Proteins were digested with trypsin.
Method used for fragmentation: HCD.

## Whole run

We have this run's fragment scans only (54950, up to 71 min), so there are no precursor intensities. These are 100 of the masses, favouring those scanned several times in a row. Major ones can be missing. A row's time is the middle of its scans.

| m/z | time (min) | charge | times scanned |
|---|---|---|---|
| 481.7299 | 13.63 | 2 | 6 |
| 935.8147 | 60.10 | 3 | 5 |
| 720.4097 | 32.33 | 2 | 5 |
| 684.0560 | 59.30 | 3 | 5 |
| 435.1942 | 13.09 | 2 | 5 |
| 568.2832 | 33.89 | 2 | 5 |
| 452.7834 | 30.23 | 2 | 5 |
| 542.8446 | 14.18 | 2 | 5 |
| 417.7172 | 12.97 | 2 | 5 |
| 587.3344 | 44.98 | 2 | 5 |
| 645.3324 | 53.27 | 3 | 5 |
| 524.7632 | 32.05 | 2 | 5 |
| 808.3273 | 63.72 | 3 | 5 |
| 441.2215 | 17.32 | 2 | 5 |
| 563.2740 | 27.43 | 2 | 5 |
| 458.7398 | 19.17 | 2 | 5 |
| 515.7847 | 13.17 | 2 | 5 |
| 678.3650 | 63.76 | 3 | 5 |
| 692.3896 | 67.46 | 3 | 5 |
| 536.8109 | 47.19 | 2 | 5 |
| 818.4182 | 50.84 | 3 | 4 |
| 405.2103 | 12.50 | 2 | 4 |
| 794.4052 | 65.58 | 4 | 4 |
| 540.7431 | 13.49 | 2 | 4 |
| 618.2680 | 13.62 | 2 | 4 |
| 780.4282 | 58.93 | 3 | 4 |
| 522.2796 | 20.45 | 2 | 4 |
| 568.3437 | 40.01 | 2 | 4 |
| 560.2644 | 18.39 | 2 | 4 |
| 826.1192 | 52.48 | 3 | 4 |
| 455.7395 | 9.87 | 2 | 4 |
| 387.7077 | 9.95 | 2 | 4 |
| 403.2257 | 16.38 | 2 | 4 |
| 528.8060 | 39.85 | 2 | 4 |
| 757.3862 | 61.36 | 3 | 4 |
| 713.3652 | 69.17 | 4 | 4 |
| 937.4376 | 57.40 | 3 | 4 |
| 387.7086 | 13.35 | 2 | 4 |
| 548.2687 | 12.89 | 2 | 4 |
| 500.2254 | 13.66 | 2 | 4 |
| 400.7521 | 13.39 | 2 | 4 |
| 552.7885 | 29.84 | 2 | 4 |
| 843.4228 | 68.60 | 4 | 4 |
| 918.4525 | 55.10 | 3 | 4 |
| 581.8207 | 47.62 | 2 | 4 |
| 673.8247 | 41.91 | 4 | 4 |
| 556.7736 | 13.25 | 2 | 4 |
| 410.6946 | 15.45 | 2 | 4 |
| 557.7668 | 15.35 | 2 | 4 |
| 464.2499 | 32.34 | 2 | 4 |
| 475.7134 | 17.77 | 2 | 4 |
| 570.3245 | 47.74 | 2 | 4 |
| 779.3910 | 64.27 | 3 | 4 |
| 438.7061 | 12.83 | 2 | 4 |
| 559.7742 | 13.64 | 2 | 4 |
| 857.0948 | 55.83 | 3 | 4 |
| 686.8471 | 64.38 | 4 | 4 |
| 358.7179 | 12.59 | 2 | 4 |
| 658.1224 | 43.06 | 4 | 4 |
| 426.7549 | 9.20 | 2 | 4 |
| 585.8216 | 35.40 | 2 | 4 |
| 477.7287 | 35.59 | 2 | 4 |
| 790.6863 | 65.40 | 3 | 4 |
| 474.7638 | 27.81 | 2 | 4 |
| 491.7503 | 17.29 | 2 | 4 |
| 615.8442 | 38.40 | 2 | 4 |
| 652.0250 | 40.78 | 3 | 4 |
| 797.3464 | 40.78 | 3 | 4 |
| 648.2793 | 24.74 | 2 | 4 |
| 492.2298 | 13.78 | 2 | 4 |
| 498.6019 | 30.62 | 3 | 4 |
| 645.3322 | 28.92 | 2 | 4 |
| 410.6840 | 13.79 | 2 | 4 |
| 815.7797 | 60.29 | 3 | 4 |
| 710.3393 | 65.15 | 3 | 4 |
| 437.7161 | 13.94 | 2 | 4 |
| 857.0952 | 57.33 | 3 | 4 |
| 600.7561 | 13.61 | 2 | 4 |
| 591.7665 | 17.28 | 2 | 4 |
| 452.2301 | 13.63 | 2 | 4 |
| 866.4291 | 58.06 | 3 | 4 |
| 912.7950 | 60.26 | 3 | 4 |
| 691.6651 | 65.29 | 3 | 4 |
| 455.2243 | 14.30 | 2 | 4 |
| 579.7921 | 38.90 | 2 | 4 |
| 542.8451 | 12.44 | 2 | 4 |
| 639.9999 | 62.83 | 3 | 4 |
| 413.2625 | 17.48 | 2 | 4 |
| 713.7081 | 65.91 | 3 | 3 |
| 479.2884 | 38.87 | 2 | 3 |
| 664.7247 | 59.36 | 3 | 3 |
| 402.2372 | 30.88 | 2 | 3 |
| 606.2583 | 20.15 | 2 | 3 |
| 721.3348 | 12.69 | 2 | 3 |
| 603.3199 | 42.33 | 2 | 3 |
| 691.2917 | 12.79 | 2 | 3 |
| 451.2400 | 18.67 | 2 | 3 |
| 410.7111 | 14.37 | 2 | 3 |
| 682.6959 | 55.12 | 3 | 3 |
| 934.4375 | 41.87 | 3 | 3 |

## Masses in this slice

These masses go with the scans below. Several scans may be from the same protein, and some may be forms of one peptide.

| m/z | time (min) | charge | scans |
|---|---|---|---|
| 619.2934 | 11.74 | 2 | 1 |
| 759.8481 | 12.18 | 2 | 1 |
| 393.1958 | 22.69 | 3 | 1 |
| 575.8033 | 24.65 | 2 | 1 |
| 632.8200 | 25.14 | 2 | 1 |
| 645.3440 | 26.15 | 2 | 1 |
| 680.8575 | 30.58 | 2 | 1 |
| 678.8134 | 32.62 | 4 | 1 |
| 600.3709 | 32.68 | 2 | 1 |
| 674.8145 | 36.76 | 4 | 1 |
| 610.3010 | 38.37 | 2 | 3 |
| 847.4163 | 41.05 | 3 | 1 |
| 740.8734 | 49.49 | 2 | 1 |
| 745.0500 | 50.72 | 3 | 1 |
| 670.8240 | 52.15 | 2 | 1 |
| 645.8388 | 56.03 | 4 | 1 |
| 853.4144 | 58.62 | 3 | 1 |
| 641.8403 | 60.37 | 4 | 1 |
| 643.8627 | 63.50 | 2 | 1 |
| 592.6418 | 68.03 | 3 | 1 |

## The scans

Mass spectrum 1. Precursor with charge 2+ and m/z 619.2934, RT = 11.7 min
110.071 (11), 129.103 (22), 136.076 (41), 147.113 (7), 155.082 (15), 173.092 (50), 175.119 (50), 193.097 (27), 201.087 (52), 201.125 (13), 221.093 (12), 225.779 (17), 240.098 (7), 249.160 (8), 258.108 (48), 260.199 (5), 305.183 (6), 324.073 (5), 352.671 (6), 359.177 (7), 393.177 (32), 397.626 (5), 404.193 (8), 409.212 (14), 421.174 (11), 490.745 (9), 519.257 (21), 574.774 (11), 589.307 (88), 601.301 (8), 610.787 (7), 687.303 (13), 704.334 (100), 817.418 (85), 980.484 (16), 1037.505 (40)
Peaks accounted for:
| m/z | ion |
|---|---|
| 136.076 | imm Y |
| 173.092 | a2 |
| 175.119 | y1 |
| 193.097 | internal GY-CO |
| 201.087 | b2 |
| 221.093 | internal GY |
| 240.098 | b3-H2O |
| 258.108 | b3 |
| 352.671 | y6++ |
| 393.177 | a4 |
| 404.193 | y3 |
| 409.212 | y7++ |
| 421.174 | b4 |
| 490.745 | y8++ |
| 519.257 | y9++ |
| 574.774 | y10-H2O++ |
| 589.307 | y5 |
| 610.787 | precursor-NH3++ |
| 687.303 | y6-NH3 |
| 704.334 | y6 |
| 817.418 | y7 |
| 980.484 | y8 |
| 1037.505 | y9 |
First choice: AEGYIDGKNDR
Estimated confidence: 99%
Other contenders: none

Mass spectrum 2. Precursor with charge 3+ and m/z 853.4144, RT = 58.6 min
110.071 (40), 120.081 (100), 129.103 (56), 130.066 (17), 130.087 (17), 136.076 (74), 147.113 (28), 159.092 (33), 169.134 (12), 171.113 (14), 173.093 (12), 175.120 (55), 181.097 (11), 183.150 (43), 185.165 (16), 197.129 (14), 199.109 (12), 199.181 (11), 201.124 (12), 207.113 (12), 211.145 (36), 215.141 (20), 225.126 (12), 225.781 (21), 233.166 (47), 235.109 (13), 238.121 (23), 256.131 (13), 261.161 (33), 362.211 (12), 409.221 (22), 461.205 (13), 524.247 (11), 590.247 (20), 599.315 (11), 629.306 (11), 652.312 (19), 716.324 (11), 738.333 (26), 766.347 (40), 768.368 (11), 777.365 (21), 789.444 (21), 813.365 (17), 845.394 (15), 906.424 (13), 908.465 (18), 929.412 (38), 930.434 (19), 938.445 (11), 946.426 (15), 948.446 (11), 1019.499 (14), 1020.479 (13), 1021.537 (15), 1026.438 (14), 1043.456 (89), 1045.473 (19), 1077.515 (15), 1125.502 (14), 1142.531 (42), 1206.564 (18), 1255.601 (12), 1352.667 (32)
Peaks accounted for:
| m/z | ion |
|---|---|
| 120.081 | imm F |
| 136.076 | imm Y |
| 171.113 | internal TP-CO |
| 175.120 | y1 |
| 181.097 | internal TP-H2O |
| 183.150 | internal PL-CO |
| 197.129 | internal IT-H2O |
| 199.109 | internal TP |
| 207.113 | internal SF-CO |
| 211.145 | internal PL |
| 215.141 | internal IT |
| 233.166 | a2 |
| 235.109 | internal SF |
| 238.121 | internal PSA-H2O |
| 256.131 | internal PSA |
| 261.161 | b2 |
| 362.211 | b3 |
| 409.221 | y3 |
| 461.205 | internal PSFE |
| 524.247 | y4 |
| 590.247 | internal PSFEE |
| 599.315 | b6-H2O |
| 652.312 | y5 |
| 766.347 | y6 |
| 929.412 | y7 |
| 1026.438 | y8-NH3 |
| 1043.456 | y8 |
| 1077.515 | b10 |
| 1125.502 | y9-NH3 |
| 1142.531 | y9 |
| 1206.564 | b11 |
| 1255.601 | y10 |
| 1352.667 | y11 |
First choice: FITPSAPSFEEPLVNYNQDAYR
Estimated confidence: 99%
Other contenders: none

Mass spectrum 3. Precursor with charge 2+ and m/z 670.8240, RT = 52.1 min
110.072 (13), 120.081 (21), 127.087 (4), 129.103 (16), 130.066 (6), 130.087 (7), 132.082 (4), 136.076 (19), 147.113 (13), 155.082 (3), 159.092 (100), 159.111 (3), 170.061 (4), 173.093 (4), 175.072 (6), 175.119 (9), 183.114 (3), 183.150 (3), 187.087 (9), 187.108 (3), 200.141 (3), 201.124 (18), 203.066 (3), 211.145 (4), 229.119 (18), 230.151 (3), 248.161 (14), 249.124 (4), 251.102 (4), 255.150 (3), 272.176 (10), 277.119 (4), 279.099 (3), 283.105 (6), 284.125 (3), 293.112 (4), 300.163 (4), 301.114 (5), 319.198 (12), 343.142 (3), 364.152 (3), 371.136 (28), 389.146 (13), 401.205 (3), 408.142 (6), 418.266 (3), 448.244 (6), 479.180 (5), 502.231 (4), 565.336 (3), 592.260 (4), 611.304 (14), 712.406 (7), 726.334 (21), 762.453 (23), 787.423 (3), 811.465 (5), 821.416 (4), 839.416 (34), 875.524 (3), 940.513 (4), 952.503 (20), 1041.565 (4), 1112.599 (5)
Peaks accounted for:
| m/z | ion |
|---|---|
| 129.103 | y1-H2O |
| 130.087 | y1-NH3 |
| 136.076 | imm Y |
| 147.113 | y1 |
| 155.082 | internal AT-H2O |
| 159.092 | imm W |
| 173.093 | internal AT |
| 175.072 | a2 |
| 203.066 | b2 |
| 230.151 | y2-H2O |
| 248.161 | y2 |
| 251.102 | internal DY-CO |
| 279.099 | internal DY |
| 293.112 | internal YE |
| 319.198 | y3 |
| 364.152 | internal YEA |
| 371.136 | b3-H2O |
| 389.146 | b3 |
| 408.142 | internal DYE |
| 448.244 | y4 |
| 479.180 | internal DYEA |
| 502.231 | b4 |
| 611.304 | y5 |
| 726.334 | y6 |
| 839.416 | y7 |
| 952.503 | y8 |
First choice: DSWLIDYEATK
Estimated confidence: 99%
Other contenders: none
Probably mixed in: VEATEVFFAVTK/2 at m/z 670.86, with b2 229.119, b4 401.205, y4 418.266, y5 565.336, y6 712.406, y8 940.513, y9 1041.565, y10 1112.599

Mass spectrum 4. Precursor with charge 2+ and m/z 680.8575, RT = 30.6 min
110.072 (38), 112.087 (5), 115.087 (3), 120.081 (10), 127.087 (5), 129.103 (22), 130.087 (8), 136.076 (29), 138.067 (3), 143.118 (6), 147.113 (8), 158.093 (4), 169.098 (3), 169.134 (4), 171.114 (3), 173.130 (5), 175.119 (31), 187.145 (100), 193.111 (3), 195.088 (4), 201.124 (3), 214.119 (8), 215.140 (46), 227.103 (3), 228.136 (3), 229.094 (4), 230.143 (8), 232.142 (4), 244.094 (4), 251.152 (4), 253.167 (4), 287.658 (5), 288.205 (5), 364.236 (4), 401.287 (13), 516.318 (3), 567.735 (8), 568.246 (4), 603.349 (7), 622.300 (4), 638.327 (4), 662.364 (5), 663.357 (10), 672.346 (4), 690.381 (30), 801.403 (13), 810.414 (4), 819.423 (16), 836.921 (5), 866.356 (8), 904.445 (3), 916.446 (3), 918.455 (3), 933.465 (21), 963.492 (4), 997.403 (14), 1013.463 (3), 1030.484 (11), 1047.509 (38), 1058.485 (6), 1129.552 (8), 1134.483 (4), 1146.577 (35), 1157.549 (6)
Peaks accounted for:
| m/z | ion |
|---|---|
| 112.087 | imm R-NH3 |
| 158.093 | y1-NH3 |
| 175.119 | y1 |
| 187.145 | a2 |
| 214.119 | internal VN |
| 215.140 | b2 |
| 229.094 | internal NN |
| 244.094 | internal NE |
| 288.205 | y2 |
| 401.287 | y3 |
| 516.318 | y4 |
| 603.349 | y5 |
| 672.346 | precursor-NH3++ |
| 690.381 | y6 |
| 819.423 | y7 |
| 916.446 | y8-NH3 |
| 933.465 | y8 |
| 1030.484 | y9-NH3 |
| 1047.509 | y9 |
| 1129.552 | y10-NH3 |
| 1146.577 | y10 |
First choice: TIVNNESSDIIR
Estimated confidence: 99%
Other contenders: none

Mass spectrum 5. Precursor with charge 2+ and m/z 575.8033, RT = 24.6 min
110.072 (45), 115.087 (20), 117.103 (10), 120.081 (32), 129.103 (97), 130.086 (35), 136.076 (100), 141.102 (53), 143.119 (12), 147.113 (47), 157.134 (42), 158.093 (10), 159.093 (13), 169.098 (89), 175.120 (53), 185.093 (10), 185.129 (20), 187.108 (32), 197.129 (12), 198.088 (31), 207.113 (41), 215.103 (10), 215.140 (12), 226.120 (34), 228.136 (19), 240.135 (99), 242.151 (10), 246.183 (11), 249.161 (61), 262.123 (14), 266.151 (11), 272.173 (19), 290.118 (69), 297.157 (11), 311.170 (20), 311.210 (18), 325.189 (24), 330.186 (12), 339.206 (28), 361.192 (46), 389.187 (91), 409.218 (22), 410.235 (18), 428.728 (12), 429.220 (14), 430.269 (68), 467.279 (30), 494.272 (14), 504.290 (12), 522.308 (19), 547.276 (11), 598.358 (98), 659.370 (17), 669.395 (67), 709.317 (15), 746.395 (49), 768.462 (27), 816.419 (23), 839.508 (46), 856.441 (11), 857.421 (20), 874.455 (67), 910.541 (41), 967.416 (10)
Peaks accounted for:
| m/z | ion |
|---|---|
| 110.072 | imm H |
| 120.081 | imm F |
| 136.076 | imm Y |
| 158.093 | y1-NH3 |
| 175.120 | y1 |
| 249.161 | a2 |
| 330.186 | y5++ |
| 409.218 | y3 |
| 428.728 | y7-H2O++ |
| 429.220 | y7-NH3++ |
| 494.272 | y8++ |
| 504.290 | y4-H2O |
| 522.308 | y4 |
| 659.370 | y5 |
| 746.395 | y6 |
| 856.441 | y7-H2O |
| 857.421 | y7-NH3 |
| 874.455 | y7 |
First choice: YIQSHLFSR
Estimated confidence: 99%
Other contenders: none
Probably mixed in: AAPAAVAPAPSVK/2 at m/z 575.33, with y1 147.113, b3 240.135, y2 246.183, b4 311.170, y4 430.269, y6 598.358, y7 669.395, y8 768.462, y10 910.541

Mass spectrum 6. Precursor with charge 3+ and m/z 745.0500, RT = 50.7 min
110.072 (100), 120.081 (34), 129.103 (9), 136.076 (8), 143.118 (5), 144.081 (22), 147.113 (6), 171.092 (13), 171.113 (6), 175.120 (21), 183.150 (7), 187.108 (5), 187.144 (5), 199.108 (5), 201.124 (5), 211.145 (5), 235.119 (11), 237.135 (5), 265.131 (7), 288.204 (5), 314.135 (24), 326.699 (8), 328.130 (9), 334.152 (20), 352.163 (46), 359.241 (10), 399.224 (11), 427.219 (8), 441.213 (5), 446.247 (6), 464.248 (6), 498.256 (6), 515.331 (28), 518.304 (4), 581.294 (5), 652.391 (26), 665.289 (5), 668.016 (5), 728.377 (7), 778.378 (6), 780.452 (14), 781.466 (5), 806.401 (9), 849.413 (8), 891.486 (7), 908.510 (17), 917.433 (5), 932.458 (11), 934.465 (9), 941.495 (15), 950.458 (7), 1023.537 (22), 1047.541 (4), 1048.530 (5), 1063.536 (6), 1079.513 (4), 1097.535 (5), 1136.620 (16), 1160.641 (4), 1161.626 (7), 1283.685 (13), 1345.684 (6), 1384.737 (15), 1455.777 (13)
Peaks accounted for:
| m/z | ion |
|---|---|
| 110.072 | imm H |
| 120.081 | imm F |
| 143.118 | internal VA-CO |
| 171.113 | internal VA |
| 175.120 | y1 |
| 187.108 | a2 |
| 199.108 | internal PT |
| 235.119 | internal HP |
| 237.135 | internal VH |
| 288.204 | y2 |
| 314.135 | internal PTD |
| 326.699 | y6++ |
| 334.152 | b3-H2O |
| 352.163 | b3 |
| 359.241 | y3 |
| 427.219 | internal PTDI |
| 446.247 | y8-NH3++ |
| 498.256 | internal PTDIA |
| 515.331 | y5 |
| 652.391 | y6 |
| 665.289 | b6 |
| 778.378 | b7 |
| 780.452 | y7 |
| 849.413 | b8 |
| 891.486 | y8-NH3 |
| 908.510 | y8 |
| 932.458 | b9-H2O |
| 941.495 | y17++ |
| 950.458 | b9 |
| 1023.537 | y9 |
| 1079.513 | b10-H2O |
| 1097.535 | b10 |
| 1136.620 | y10 |
| 1283.685 | y11 |
| 1384.737 | y12 |
| 1455.777 | y13 |
First choice: DVHPTDIATFLDQQHGVAIR
Estimated confidence: 99%
Other contenders: none

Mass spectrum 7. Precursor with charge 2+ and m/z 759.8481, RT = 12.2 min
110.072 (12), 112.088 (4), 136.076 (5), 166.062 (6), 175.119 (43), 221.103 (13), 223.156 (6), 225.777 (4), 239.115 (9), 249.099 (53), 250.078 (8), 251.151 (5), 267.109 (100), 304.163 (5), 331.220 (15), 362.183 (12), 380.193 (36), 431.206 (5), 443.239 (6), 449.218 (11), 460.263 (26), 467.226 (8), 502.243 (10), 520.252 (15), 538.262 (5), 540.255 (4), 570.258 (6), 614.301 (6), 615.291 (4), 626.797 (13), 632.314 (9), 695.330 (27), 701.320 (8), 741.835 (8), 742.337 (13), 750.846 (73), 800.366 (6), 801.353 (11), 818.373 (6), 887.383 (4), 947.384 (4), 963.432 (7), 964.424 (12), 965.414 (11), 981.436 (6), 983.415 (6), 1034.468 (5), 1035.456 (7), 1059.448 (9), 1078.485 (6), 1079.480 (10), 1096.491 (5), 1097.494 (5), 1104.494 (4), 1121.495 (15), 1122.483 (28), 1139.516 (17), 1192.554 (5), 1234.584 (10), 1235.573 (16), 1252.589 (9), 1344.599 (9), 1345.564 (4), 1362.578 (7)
Peaks accounted for:
| m/z | ion |
|---|---|
| 110.072 | imm H |
| 112.088 | imm R-NH3 |
| 136.076 | imm Y |
| 175.119 | y1 |
| 223.156 | internal HI-CO |
| 239.115 | a2 |
| 249.099 | b2-H2O |
| 251.151 | internal HI |
| 267.109 | b2 |
| 331.220 | y2 |
| 362.183 | b3-H2O |
| 380.193 | b3 |
| 443.239 | y3-NH3 |
| 449.218 | b4-H2O |
| 460.263 | y3 |
| 467.226 | b4 |
| 520.252 | b5-H2O |
| 538.262 | b5 |
| 570.258 | y10++ |
| 614.301 | y5-H2O |
| 615.291 | y5-NH3 |
| 626.797 | y11++ |
| 632.314 | y5 |
| 695.330 | y12++ |
| 701.320 | b6 |
| 750.846 | precursor-H2O++ |
| 800.366 | y7-H2O |
| 801.353 | y7-NH3 |
| 818.373 | y7 |
| 887.383 | b8 |
| 963.432 | y8-H2O |
| 964.424 | y8-NH3 |
| 981.436 | y8 |
| 1034.468 | y9-H2O |
| 1035.456 | y9-NH3 |
| 1059.448 | b10 |
| 1121.495 | y10-H2O |
| 1122.483 | y10-NH3 |
| 1139.516 | y10 |
| 1234.584 | y11-H2O |
| 1235.573 | y11-NH3 |
| 1252.589 | y11 |
| 1344.599 | b12 |
First choice: EHISAYGEGN[Deamidated]ERR
Estimated confidence: 98%
Other contenders: none

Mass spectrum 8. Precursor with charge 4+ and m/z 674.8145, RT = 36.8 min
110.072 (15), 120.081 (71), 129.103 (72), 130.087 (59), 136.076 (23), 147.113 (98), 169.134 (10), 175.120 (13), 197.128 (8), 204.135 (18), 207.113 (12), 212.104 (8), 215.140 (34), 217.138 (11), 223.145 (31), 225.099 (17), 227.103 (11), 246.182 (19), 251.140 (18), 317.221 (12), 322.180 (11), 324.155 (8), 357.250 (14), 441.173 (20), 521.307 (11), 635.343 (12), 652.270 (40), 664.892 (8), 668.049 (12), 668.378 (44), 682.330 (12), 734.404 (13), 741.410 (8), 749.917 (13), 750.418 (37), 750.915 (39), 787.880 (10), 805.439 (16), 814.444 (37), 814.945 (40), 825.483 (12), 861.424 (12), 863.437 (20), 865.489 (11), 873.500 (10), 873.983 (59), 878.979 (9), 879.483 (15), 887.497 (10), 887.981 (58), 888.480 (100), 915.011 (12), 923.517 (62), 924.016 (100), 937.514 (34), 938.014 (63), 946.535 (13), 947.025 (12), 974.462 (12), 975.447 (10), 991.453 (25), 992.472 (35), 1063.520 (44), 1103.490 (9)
Peaks accounted for:
| m/z | ion |
|---|---|
| 110.072 | imm H |
| 120.081 | imm F |
| 129.103 | y1-H2O |
| 130.087 | y1-NH3 |
| 147.113 | y1 |
| 204.135 | y2 |
| 225.099 | b2 |
| 317.221 | y3 |
| 324.155 | internal PPE |
| 441.173 | b4 |
| 652.270 | b6 |
| 682.330 | y20+++ |
| 787.880 | y16++ |
| 861.424 | y17++ |
| 974.462 | y19++ |
First choice: SHSEPNPPEFGAAADGDADRNMILGK
Estimated confidence: 90%
Other contenders: none

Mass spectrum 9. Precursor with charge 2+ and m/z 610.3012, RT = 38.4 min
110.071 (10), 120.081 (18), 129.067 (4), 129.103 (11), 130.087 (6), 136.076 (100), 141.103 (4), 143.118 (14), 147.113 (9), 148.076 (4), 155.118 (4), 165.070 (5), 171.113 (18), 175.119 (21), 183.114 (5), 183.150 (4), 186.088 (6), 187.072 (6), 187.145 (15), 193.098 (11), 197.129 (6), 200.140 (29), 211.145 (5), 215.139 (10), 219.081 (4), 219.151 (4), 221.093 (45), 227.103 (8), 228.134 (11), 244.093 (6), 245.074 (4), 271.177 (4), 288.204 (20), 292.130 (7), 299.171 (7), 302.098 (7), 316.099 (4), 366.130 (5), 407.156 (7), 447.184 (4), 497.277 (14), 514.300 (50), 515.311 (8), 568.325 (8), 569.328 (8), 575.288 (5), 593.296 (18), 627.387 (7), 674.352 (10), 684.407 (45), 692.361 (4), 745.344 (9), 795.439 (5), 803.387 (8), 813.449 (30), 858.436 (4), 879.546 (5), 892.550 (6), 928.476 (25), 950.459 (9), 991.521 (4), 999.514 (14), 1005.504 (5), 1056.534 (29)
Peaks accounted for:
| m/z | ion |
|---|---|
| 129.067 | internal GA |
| 136.076 | imm Y |
| 143.118 | internal GL-CO |
| 171.113 | internal GL |
| 175.119 | y1 |
| 183.150 | internal LP-CO |
| 187.072 | internal AD |
| 193.098 | a2 |
| 211.145 | internal LP |
| 221.093 | b2 |
| 227.103 | internal PE |
| 244.093 | internal GAD |
| 271.177 | y2-NH3 |
| 288.204 | y2 |
| 292.130 | b3 |
| 302.098 | internal DEG |
| 407.156 | b4 |
| 497.277 | y4-NH3 |
| 514.300 | y4 |
| 627.387 | y5 |
| 684.407 | y6 |
| 795.439 | y7-H2O |
| 813.449 | y7 |
| 928.476 | y8 |
| 999.514 | y9 |
| 1056.534 | y10 |
First choice: YGADEGLPELR
Estimated confidence: 99%
Other contenders: none

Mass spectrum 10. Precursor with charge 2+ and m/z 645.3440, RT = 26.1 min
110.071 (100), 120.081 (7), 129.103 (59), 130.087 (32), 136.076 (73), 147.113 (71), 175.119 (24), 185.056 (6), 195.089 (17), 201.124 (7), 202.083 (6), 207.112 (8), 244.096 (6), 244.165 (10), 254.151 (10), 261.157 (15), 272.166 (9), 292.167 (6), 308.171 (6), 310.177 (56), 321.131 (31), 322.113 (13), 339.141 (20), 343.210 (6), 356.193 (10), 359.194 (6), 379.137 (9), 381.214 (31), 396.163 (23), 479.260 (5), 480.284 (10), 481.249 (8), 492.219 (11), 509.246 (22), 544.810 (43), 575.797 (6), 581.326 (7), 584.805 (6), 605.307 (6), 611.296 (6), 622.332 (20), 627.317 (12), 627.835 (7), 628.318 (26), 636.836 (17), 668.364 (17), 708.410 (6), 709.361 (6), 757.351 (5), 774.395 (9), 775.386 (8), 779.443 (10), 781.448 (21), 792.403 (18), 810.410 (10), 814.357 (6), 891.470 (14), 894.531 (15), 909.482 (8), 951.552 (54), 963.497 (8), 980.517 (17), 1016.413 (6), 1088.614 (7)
Peaks accounted for:
| m/z | ion |
|---|---|
| 110.071 | imm H |
| 129.103 | y1-H2O |
| 130.087 | y1-NH3 |
| 136.076 | imm Y |
| 147.113 | y1 |
| 185.056 | b2-NH3 |
| 195.089 | internal HG |
| 201.124 | internal LS |
| 202.083 | b2 |
| 292.167 | y2-H2O |
| 308.171 | internal HGL |
| 310.177 | y2 |
| 321.131 | b3-H2O |
| 322.113 | b3-NH3 |
| 339.141 | b3 |
| 359.194 | internal STVA |
| 379.137 | b4-NH3 |
| 381.214 | y3 |
| 396.163 | b4 |
| 480.284 | y4 |
| 492.219 | b5-NH3 |
| 509.246 | b5 |
| 544.810 | y10++ |
| 581.326 | y5 |
| 605.307 | b6-NH3 |
| 622.332 | b6 |
| 636.836 | precursor-NH3++ |
| 668.364 | y6 |
| 709.361 | b7 |
| 781.448 | y7 |
| 792.403 | b8-H2O |
| 810.410 | b8 |
| 891.470 | b9-H2O |
| 894.531 | y8 |
| 909.482 | b9 |
| 951.552 | y9 |
| 963.497 | b10-NH3 |
| 980.517 | b10 |
| 1088.614 | y10 |
First choice: SNHGLLSTVAYK
Estimated confidence: 99%
Other contenders: none

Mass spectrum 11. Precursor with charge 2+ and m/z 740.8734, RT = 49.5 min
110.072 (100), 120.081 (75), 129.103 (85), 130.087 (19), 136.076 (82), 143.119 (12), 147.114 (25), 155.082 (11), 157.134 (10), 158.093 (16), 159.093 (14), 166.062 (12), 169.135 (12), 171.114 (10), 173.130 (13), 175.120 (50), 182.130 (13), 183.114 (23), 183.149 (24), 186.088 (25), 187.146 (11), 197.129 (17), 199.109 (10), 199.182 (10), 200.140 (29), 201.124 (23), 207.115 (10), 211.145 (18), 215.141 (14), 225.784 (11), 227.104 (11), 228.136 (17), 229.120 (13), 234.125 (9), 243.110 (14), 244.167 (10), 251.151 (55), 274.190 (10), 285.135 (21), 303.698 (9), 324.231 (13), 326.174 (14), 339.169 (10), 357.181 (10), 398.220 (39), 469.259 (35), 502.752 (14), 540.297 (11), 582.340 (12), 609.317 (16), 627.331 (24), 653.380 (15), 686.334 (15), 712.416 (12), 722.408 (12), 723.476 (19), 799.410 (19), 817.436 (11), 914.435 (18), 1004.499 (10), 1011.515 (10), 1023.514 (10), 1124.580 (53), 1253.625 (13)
Peaks accounted for:
| m/z | ion |
|---|---|
| 136.076 | imm Y |
| 158.093 | y1-NH3 |
| 175.120 | y1 |
| 200.140 | a2 |
| 228.136 | b2 |
| 326.174 | internal VEP |
| 339.169 | b3-H2O |
| 357.181 | b3 |
| 686.334 | y5 |
| 799.410 | y6 |
| 914.435 | y7 |
| 1124.580 | y9 |
| 1253.625 | y10 |
First choice: QVEPLDIANYYR
Estimated confidence: 99%
Other contenders: none

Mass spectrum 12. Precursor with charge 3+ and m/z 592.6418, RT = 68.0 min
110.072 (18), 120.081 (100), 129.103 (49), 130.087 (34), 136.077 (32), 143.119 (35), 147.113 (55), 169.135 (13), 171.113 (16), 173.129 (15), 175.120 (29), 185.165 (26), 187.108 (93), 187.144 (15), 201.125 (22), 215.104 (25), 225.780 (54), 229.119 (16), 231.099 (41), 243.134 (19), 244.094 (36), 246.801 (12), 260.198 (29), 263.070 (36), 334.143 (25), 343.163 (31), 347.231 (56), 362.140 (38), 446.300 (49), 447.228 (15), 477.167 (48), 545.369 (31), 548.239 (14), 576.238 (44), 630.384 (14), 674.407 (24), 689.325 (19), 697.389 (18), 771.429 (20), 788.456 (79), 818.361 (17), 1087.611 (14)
Peaks accounted for:
| m/z | ion |
|---|---|
| 129.103 | y1-H2O |
| 130.087 | y1-NH3 |
| 143.119 | internal AV-CO |
| 147.113 | y1 |
| 171.113 | internal AV |
| 173.129 | internal SL-CO |
| 187.108 | a2 |
| 201.125 | internal SL |
| 215.104 | b2 |
| 229.119 | internal EV |
| 243.134 | internal IE |
| 244.094 | internal NE |
| 260.198 | y2 |
| 263.070 | internal DM[Oxidation] |
| 343.163 | internal VNE |
| 347.231 | y3 |
| 362.140 | internal VDM[Oxidation] |
| 446.300 | y4 |
| 477.167 | b4 |
| 545.369 | y5 |
| 548.239 | a5 |
| 576.238 | b5 |
| 674.407 | y6 |
| 689.325 | b6 |
| 771.429 | y7-NH3 |
| 788.456 | y7 |
| 818.361 | b7 |
| 1087.611 | y10 |
First choice: DVDM[Oxidation]VIEAVNEVVSLK
Estimated confidence: 99%
Other contenders: none

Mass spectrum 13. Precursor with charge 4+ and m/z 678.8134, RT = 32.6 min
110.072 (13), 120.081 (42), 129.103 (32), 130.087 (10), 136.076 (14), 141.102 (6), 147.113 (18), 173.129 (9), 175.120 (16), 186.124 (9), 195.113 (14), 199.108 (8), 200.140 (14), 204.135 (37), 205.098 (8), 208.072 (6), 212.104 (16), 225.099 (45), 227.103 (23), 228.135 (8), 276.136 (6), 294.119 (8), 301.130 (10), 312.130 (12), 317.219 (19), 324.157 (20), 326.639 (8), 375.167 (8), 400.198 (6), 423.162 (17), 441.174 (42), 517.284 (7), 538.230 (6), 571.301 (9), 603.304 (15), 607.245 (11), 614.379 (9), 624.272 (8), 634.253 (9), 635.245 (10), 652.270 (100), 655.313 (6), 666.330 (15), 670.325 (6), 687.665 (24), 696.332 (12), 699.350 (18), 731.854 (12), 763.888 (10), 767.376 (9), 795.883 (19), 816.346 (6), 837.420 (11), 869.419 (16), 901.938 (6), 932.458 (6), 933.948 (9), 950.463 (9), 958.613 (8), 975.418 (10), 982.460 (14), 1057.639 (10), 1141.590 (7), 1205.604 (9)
Compared with scan 8, the neutral mass is about 16.00 Da heavier. Recurring here: scan 8's b2, b4, b6, y1, y2 and y3. Shifted by that mass, divided by the ion's charge: scan 8's y16++ to 795.883, y17++ to 869.419, y19++ to 982.460, y20+++ to 687.665.
Peaks accounted for:
| m/z | ion |
|---|---|
| 110.072 | imm H |
| 120.081 | imm F |
| 129.103 | y1-H2O |
| 130.087 | y1-NH3 |
| 147.113 | y1 |
| 186.124 | y2-H2O |
| 195.113 | internal PP |
| 199.108 | internal EP-CO |
| 204.135 | y2 |
| 205.098 | internal FG |
| 212.104 | internal PN |
| 225.099 | b2 |
| 227.103 | internal EP |
| 276.136 | internal FGA |
| 294.119 | b3-H2O |
| 312.130 | b3 |
| 317.219 | y3 |
| 324.157 | internal PPE |
| 326.639 | b6++ |
| 375.167 | b7++ |
| 423.162 | b4-H2O |
| 441.174 | b4 |
| 517.284 | y9++ |
| 538.230 | b5 |
| 571.301 | y11-CH4SO++ |
| 603.304 | y11++ |
| 624.272 | a6 |
| 634.253 | b6-H2O |
| 635.245 | b6-NH3 |
| 652.270 | b6 |
| 655.313 | y19+++ |
| 687.665 | y20+++ |
| 696.332 | y13++ |
| 731.854 | y14++ |
| 763.888 | y16-CH4SO++ |
| 767.376 | y15++ |
| 795.883 | y16++ |
| 837.420 | y17-CH4SO++ |
| 869.419 | y17++ |
| 901.938 | y18-CH4SO++ |
| 933.948 | y18++ |
| 950.463 | y19-CH4SO++ |
| 975.418 | b9 |
| 982.460 | y19++ |
| 1205.604 | y11 |
First choice: SHSEPNPPEFGAAADGDADRNM[Oxidation]ILGK
Estimated confidence: 99%
Other contenders: none

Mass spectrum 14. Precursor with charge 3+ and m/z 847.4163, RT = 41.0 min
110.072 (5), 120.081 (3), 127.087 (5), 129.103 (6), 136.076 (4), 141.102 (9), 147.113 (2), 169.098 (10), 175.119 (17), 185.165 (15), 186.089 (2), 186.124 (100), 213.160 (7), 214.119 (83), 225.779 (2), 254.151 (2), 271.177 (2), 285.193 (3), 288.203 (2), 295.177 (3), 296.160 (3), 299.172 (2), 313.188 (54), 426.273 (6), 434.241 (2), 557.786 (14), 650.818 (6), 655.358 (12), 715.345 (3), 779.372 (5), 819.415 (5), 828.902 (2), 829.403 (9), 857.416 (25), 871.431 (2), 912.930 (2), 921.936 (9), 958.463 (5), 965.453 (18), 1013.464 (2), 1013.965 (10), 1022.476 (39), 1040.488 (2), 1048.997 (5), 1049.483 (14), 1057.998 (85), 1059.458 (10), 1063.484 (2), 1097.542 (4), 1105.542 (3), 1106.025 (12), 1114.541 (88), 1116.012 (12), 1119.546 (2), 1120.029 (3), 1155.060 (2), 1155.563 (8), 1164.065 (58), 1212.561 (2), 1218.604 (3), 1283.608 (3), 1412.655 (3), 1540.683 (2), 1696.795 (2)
Peaks accounted for:
| m/z | ion |
|---|---|
| 120.081 | imm F |
| 136.076 | imm Y |
| 175.119 | y1 |
| 185.165 | internal VI-CO |
| 186.089 | internal AN |
| 186.124 | a2 |
| 213.160 | internal VI |
| 214.119 | b2 |
| 271.177 | y2-NH3 |
| 285.193 | a3 |
| 288.203 | y2 |
| 295.177 | b3-H2O |
| 296.160 | b3-NH3 |
| 299.172 | internal IAN |
| 313.188 | b3 |
| 426.273 | b4 |
| 434.241 | y3-NH3 |
| 557.786 | y9++ |
| 650.818 | y11++ |
| 655.358 | y5 |
| 715.345 | y12++ |
| 779.372 | y13++ |
| 828.902 | y14++ |
| 857.416 | y15++ |
| 871.431 | y7 |
| 912.930 | y16-H2O++ |
| 921.936 | y16++ |
| 958.463 | y8 |
| 965.453 | y17++ |
| 1013.464 | y18-H2O++ |
| 1013.965 | y18-NH3++ |
| 1022.476 | y18++ |
| 1048.997 | y19-H2O++ |
| 1049.483 | y19-NH3++ |
| 1057.998 | y19++ |
| 1097.542 | y9-NH3 |
| 1105.542 | y20-H2O++ |
| 1106.025 | y20-NH3++ |
| 1114.541 | y20++ |
| 1155.060 | y21-H2O++ |
| 1155.563 | y21-NH3++ |
| 1164.065 | y21++ |
| 1212.561 | y10-NH3 |
| 1283.608 | y11-NH3 |
| 1412.655 | y12-NH3 |
| 1696.795 | y15-NH3 |
First choice: NVVIANSEGVQEADRSSEGFYIR
Estimated confidence: 99%
Other contenders: none

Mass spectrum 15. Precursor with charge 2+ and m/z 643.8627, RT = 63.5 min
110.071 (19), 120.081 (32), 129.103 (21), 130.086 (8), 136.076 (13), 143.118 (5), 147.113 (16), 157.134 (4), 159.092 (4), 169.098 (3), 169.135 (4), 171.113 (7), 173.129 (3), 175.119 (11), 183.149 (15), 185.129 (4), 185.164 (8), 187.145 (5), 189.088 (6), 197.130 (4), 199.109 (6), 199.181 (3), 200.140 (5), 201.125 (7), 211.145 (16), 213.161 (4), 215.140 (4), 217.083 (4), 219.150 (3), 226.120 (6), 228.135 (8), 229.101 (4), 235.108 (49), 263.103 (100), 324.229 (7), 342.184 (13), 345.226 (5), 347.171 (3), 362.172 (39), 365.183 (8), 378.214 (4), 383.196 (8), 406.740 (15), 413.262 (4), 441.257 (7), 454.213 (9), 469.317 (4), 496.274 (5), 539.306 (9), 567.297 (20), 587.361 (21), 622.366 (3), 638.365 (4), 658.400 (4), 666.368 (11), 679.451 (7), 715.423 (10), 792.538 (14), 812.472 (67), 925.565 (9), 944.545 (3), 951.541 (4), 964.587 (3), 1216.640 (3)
Peaks accounted for:
| m/z | ion |
|---|---|
| 120.081 | imm F |
| 129.103 | y1-H2O |
| 130.086 | y1-NH3 |
| 147.113 | y1 |
| 169.098 | internal AP |
| 183.149 | internal LP-CO |
| 185.164 | internal VL-CO |
| 211.145 | internal LP |
| 213.161 | internal VL |
| 226.120 | internal PGA |
| 229.101 | internal PM |
| 235.108 | a2 |
| 263.103 | b2 |
| 342.184 | internal PML |
| 362.172 | b3 |
| 406.740 | y8++ |
| 441.257 | internal PMLV |
| 454.213 | internal PGAPM |
| 567.297 | internal PGAPML |
| 587.361 | y5 |
| 658.400 | y6 |
| 715.423 | y7 |
| 812.472 | y8 |
| 925.565 | y9 |
First choice: DFVLPGAPMLVK
Estimated confidence: 99%
Other contenders: none

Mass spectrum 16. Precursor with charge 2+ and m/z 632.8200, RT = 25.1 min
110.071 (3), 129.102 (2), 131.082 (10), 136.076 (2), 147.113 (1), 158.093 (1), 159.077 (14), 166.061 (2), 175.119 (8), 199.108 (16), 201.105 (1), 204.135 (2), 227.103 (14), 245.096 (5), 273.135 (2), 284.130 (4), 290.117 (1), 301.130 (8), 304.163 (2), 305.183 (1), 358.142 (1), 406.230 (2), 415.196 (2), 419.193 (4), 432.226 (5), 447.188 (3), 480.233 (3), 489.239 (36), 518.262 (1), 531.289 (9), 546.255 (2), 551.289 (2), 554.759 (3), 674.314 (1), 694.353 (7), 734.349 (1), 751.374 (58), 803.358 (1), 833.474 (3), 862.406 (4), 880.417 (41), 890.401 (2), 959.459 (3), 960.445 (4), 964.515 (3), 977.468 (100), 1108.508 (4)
Peaks accounted for:
| m/z | ion |
|---|---|
| 110.071 | imm H |
| 129.102 | y1-H2O |
| 136.076 | imm Y |
| 147.113 | y1 |
| 204.135 | y2 |
| 273.135 | a2 |
| 301.130 | b2 |
| 305.183 | y3 |
| 406.230 | y4 |
| 551.289 | y11++ |
| 833.474 | y9 |
| 964.515 | y10 |
First choice: YHMGLTGVTTGK
Estimated confidence: 90%
Other contenders: none
Probably mixed in: SAMPEGYVQER/2 at m/z 633.79, with b2 159.077, y1 175.119, b3 290.117, y2 304.163, y4 531.289, y5 694.353, y6 751.374, y7 880.417, y8 977.468, y9 1108.508

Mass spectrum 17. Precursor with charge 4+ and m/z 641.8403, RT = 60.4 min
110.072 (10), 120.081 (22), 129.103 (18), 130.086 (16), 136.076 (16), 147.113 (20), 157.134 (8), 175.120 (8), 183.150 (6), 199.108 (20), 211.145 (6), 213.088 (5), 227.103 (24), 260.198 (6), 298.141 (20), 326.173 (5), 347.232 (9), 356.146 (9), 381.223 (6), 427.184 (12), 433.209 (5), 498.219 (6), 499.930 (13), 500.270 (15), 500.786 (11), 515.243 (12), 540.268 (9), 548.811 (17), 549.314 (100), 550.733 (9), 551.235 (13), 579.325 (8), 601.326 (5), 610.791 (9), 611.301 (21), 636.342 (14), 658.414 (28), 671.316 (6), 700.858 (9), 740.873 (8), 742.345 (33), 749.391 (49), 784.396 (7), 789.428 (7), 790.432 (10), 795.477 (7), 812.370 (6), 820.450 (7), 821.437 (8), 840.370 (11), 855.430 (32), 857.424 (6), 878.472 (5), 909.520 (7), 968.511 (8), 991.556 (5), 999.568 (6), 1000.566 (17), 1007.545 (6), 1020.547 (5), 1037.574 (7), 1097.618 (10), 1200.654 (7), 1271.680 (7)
Peaks accounted for:
| m/z | ion |
|---|---|
| 110.072 | imm H |
| 129.103 | y1-H2O |
| 130.086 | y1-NH3 |
| 136.076 | imm Y |
| 147.113 | y1 |
| 199.108 | internal PT |
| 227.103 | internal PE |
| 260.198 | y2 |
| 298.141 | b3 |
| 347.232 | y3 |
| 356.146 | internal PEE |
| 427.184 | b4 |
| 498.219 | b5 |
| 499.930 | y13+++ |
| 540.268 | internal PEEAL |
| 611.301 | b6 |
| 636.342 | y11++ |
| 658.414 | y6 |
| 700.858 | y12++ |
| 740.873 | y13-NH3++ |
| 742.345 | b7 |
| 749.391 | y13++ |
| 795.477 | y7 |
| 855.430 | b8 |
| 909.520 | y8 |
| 968.511 | b9 |
| 1020.547 | y9-NH3 |
| 1037.574 | y9 |
| 1200.654 | y10 |
| 1271.680 | y11 |
First choice: APEEALMILVPEAYQNHPTLSIK
Estimated confidence: 99%
Other contenders: none
Probably mixed in: DPILGVTEAFLADPTPHK/3 at m/z 641.01, with b2 213.088, b3 326.173, y3 381.223, y5 579.325, y8 878.472

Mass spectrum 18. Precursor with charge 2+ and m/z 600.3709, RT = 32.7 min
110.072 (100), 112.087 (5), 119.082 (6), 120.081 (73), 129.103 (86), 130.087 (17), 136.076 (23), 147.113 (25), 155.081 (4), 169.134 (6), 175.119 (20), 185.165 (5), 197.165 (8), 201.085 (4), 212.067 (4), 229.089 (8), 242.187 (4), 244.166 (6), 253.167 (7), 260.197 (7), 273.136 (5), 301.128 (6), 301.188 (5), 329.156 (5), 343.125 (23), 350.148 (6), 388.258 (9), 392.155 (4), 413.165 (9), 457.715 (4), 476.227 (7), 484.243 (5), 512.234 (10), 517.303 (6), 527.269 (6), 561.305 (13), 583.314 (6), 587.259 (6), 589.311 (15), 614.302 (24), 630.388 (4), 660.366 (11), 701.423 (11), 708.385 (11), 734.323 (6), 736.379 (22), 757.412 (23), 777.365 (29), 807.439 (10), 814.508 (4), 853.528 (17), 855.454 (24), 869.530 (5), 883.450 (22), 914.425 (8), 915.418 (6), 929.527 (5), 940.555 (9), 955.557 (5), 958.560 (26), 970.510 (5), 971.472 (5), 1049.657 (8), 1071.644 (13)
Peaks accounted for:
| m/z | ion |
|---|---|
| 129.103 | y1-H2O |
| 130.087 | y1-NH3 |
| 147.113 | y1 |
| 242.187 | b2 |
| 260.197 | y2 |
| 517.303 | y4 |
| 630.388 | y5 |
| 940.555 | b8 |
| 958.560 | y8 |
| 1071.644 | y9 |
First choice: KLAEKIQELK
Estimated confidence: 85%
Other contenders: none
Probably mixed in: RGDFLFFHYSGHGTR/3 at m/z 599.63, with y1 175.119, b3 329.156, b4 476.227, y5 527.269, b5 589.311, y6 614.302, b6 736.379, y7 777.365, b7 883.450, y8 914.425

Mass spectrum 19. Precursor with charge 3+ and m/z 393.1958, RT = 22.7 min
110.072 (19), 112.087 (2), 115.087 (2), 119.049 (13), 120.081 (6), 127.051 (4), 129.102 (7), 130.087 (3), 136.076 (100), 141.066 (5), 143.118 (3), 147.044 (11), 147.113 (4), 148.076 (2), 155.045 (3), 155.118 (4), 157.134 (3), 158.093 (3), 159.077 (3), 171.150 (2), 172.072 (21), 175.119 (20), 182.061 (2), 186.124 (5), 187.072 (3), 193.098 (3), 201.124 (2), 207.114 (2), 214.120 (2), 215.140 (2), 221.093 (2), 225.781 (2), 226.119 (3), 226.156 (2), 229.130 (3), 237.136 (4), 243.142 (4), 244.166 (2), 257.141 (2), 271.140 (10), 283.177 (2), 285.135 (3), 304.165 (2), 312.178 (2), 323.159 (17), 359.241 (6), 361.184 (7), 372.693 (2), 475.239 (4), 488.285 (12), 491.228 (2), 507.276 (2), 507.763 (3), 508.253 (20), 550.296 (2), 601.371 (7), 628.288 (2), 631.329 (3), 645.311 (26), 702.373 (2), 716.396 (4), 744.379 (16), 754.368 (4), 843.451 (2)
Peaks accounted for:
| m/z | ion |
|---|---|
| 110.072 | imm H |
| 112.087 | imm R-NH3 |
| 120.081 | imm F |
| 136.076 | imm Y |
| 158.093 | y1-NH3 |
| 159.077 | internal GE-CO |
| 172.072 | internal GN |
| 175.119 | y1 |
| 186.124 | internal NV-CO |
| 187.072 | internal GE |
| 193.098 | a2 |
| 214.120 | internal NV |
| 221.093 | b2 |
| 237.136 | internal VH |
| 257.141 | internal HF-CO |
| 271.140 | internal GNV |
| 285.135 | internal HF |
| 304.165 | y2 |
| 323.159 | y5++ |
| 361.184 | y3 |
| 372.693 | y6++ |
| 491.228 | y4-NH3 |
| 507.763 | y9++ |
| 508.253 | y4 |
| 628.288 | y5-NH3 |
| 645.311 | y5 |
| 744.379 | y6 |
| 843.451 | y7 |
First choice: YGNVVHFGER
Estimated confidence: 99%
Other contenders: none

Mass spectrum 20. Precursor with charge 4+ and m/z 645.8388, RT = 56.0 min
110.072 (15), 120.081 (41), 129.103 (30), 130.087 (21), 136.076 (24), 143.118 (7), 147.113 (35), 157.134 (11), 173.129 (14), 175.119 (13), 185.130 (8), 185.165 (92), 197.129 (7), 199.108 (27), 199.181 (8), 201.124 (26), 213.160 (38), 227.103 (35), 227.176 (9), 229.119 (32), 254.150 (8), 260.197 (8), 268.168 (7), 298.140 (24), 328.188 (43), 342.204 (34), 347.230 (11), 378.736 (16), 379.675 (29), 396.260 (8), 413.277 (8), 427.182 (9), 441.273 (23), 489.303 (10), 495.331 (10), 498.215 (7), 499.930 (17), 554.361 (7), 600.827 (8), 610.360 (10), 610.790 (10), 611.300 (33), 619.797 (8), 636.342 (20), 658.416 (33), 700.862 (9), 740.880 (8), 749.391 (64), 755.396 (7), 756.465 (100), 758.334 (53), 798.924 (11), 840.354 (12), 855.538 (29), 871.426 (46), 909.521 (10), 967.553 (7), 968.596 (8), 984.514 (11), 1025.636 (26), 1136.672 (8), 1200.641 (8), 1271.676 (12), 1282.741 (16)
Compared with scan 17, this peptide measures about 15.99 Da heavier. The peaks in common include scan 17's y6, y8, y10, y11, y11++, y12++, y13++ and y13+++. Shifted by that mass: scan 17's b7 to 758.334, b8 to 871.426, b9 to 984.514.
Peaks accounted for:
| m/z | ion |
|---|---|
| 110.072 | imm H |
| 129.103 | y1-H2O |
| 130.087 | y1-NH3 |
| 136.076 | imm Y |
| 147.113 | y1 |
| 260.197 | y2 |
| 298.140 | b3 |
| 347.230 | y3 |
| 427.182 | b4 |
| 499.930 | y13+++ |
| 600.827 | y10++ |
| 611.300 | b6 |
| 636.342 | y11++ |
| 658.416 | y6 |
| 700.862 | y12++ |
| 740.880 | y13-NH3++ |
| 749.391 | y13++ |
| 758.334 | b7 |
| 798.924 | y14++ |
| 871.426 | b8 |
| 909.521 | y8 |
| 984.514 | b9 |
| 1200.641 | y10 |
| 1271.676 | y11 |
First choice: APEEALM[Oxidation]ILVPEAYQNHPTLSIK
Estimated confidence: 99%
Other contenders: none
Probably mixed in: IVDILVEQGIVPGIKVDK/3 at m/z 645.72, with b2 213.160, b3 328.188, b4 441.273, y4 489.303, y7 756.465, y8 855.538, b9 967.553, y10 1025.636, y12 1282.741

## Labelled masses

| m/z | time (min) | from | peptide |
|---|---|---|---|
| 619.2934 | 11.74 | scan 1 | AEGYIDGKNDR |
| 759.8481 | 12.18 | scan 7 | EHISAYGEGN[Deamidated]ERR |
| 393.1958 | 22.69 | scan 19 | YGNVVHFGER |
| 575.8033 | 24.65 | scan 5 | YIQSHLFSR |
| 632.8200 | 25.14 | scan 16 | YHMGLTGVTTGK |
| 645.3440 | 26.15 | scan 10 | SNHGLLSTVAYK |
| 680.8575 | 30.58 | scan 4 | TIVNNESSDIIR |
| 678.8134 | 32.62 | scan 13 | SHSEPNPPEFGAAADGDADRNM[Oxidation]ILGK |
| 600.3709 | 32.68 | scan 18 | KLAEKIQELK |
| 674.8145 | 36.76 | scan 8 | SHSEPNPPEFGAAADGDADRNMILGK |
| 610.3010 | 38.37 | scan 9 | YGADEGLPELR |
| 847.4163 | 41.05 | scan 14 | NVVIANSEGVQEADRSSEGFYIR |
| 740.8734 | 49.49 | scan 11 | QVEPLDIANYYR |
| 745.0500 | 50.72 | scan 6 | DVHPTDIATFLDQQHGVAIR |
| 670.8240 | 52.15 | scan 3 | DSWLIDYEATK |
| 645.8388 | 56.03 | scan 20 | APEEALM[Oxidation]ILVPEAYQNHPTLSIK |
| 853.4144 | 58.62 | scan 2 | FITPSAPSFEEPLVNYNQDAYR |
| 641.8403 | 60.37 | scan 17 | APEEALMILVPEAYQNHPTLSIK |
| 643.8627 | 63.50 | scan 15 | DFVLPGAPMLVK |
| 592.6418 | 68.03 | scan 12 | DVDM[Oxidation]VIEAVNEVVSLK |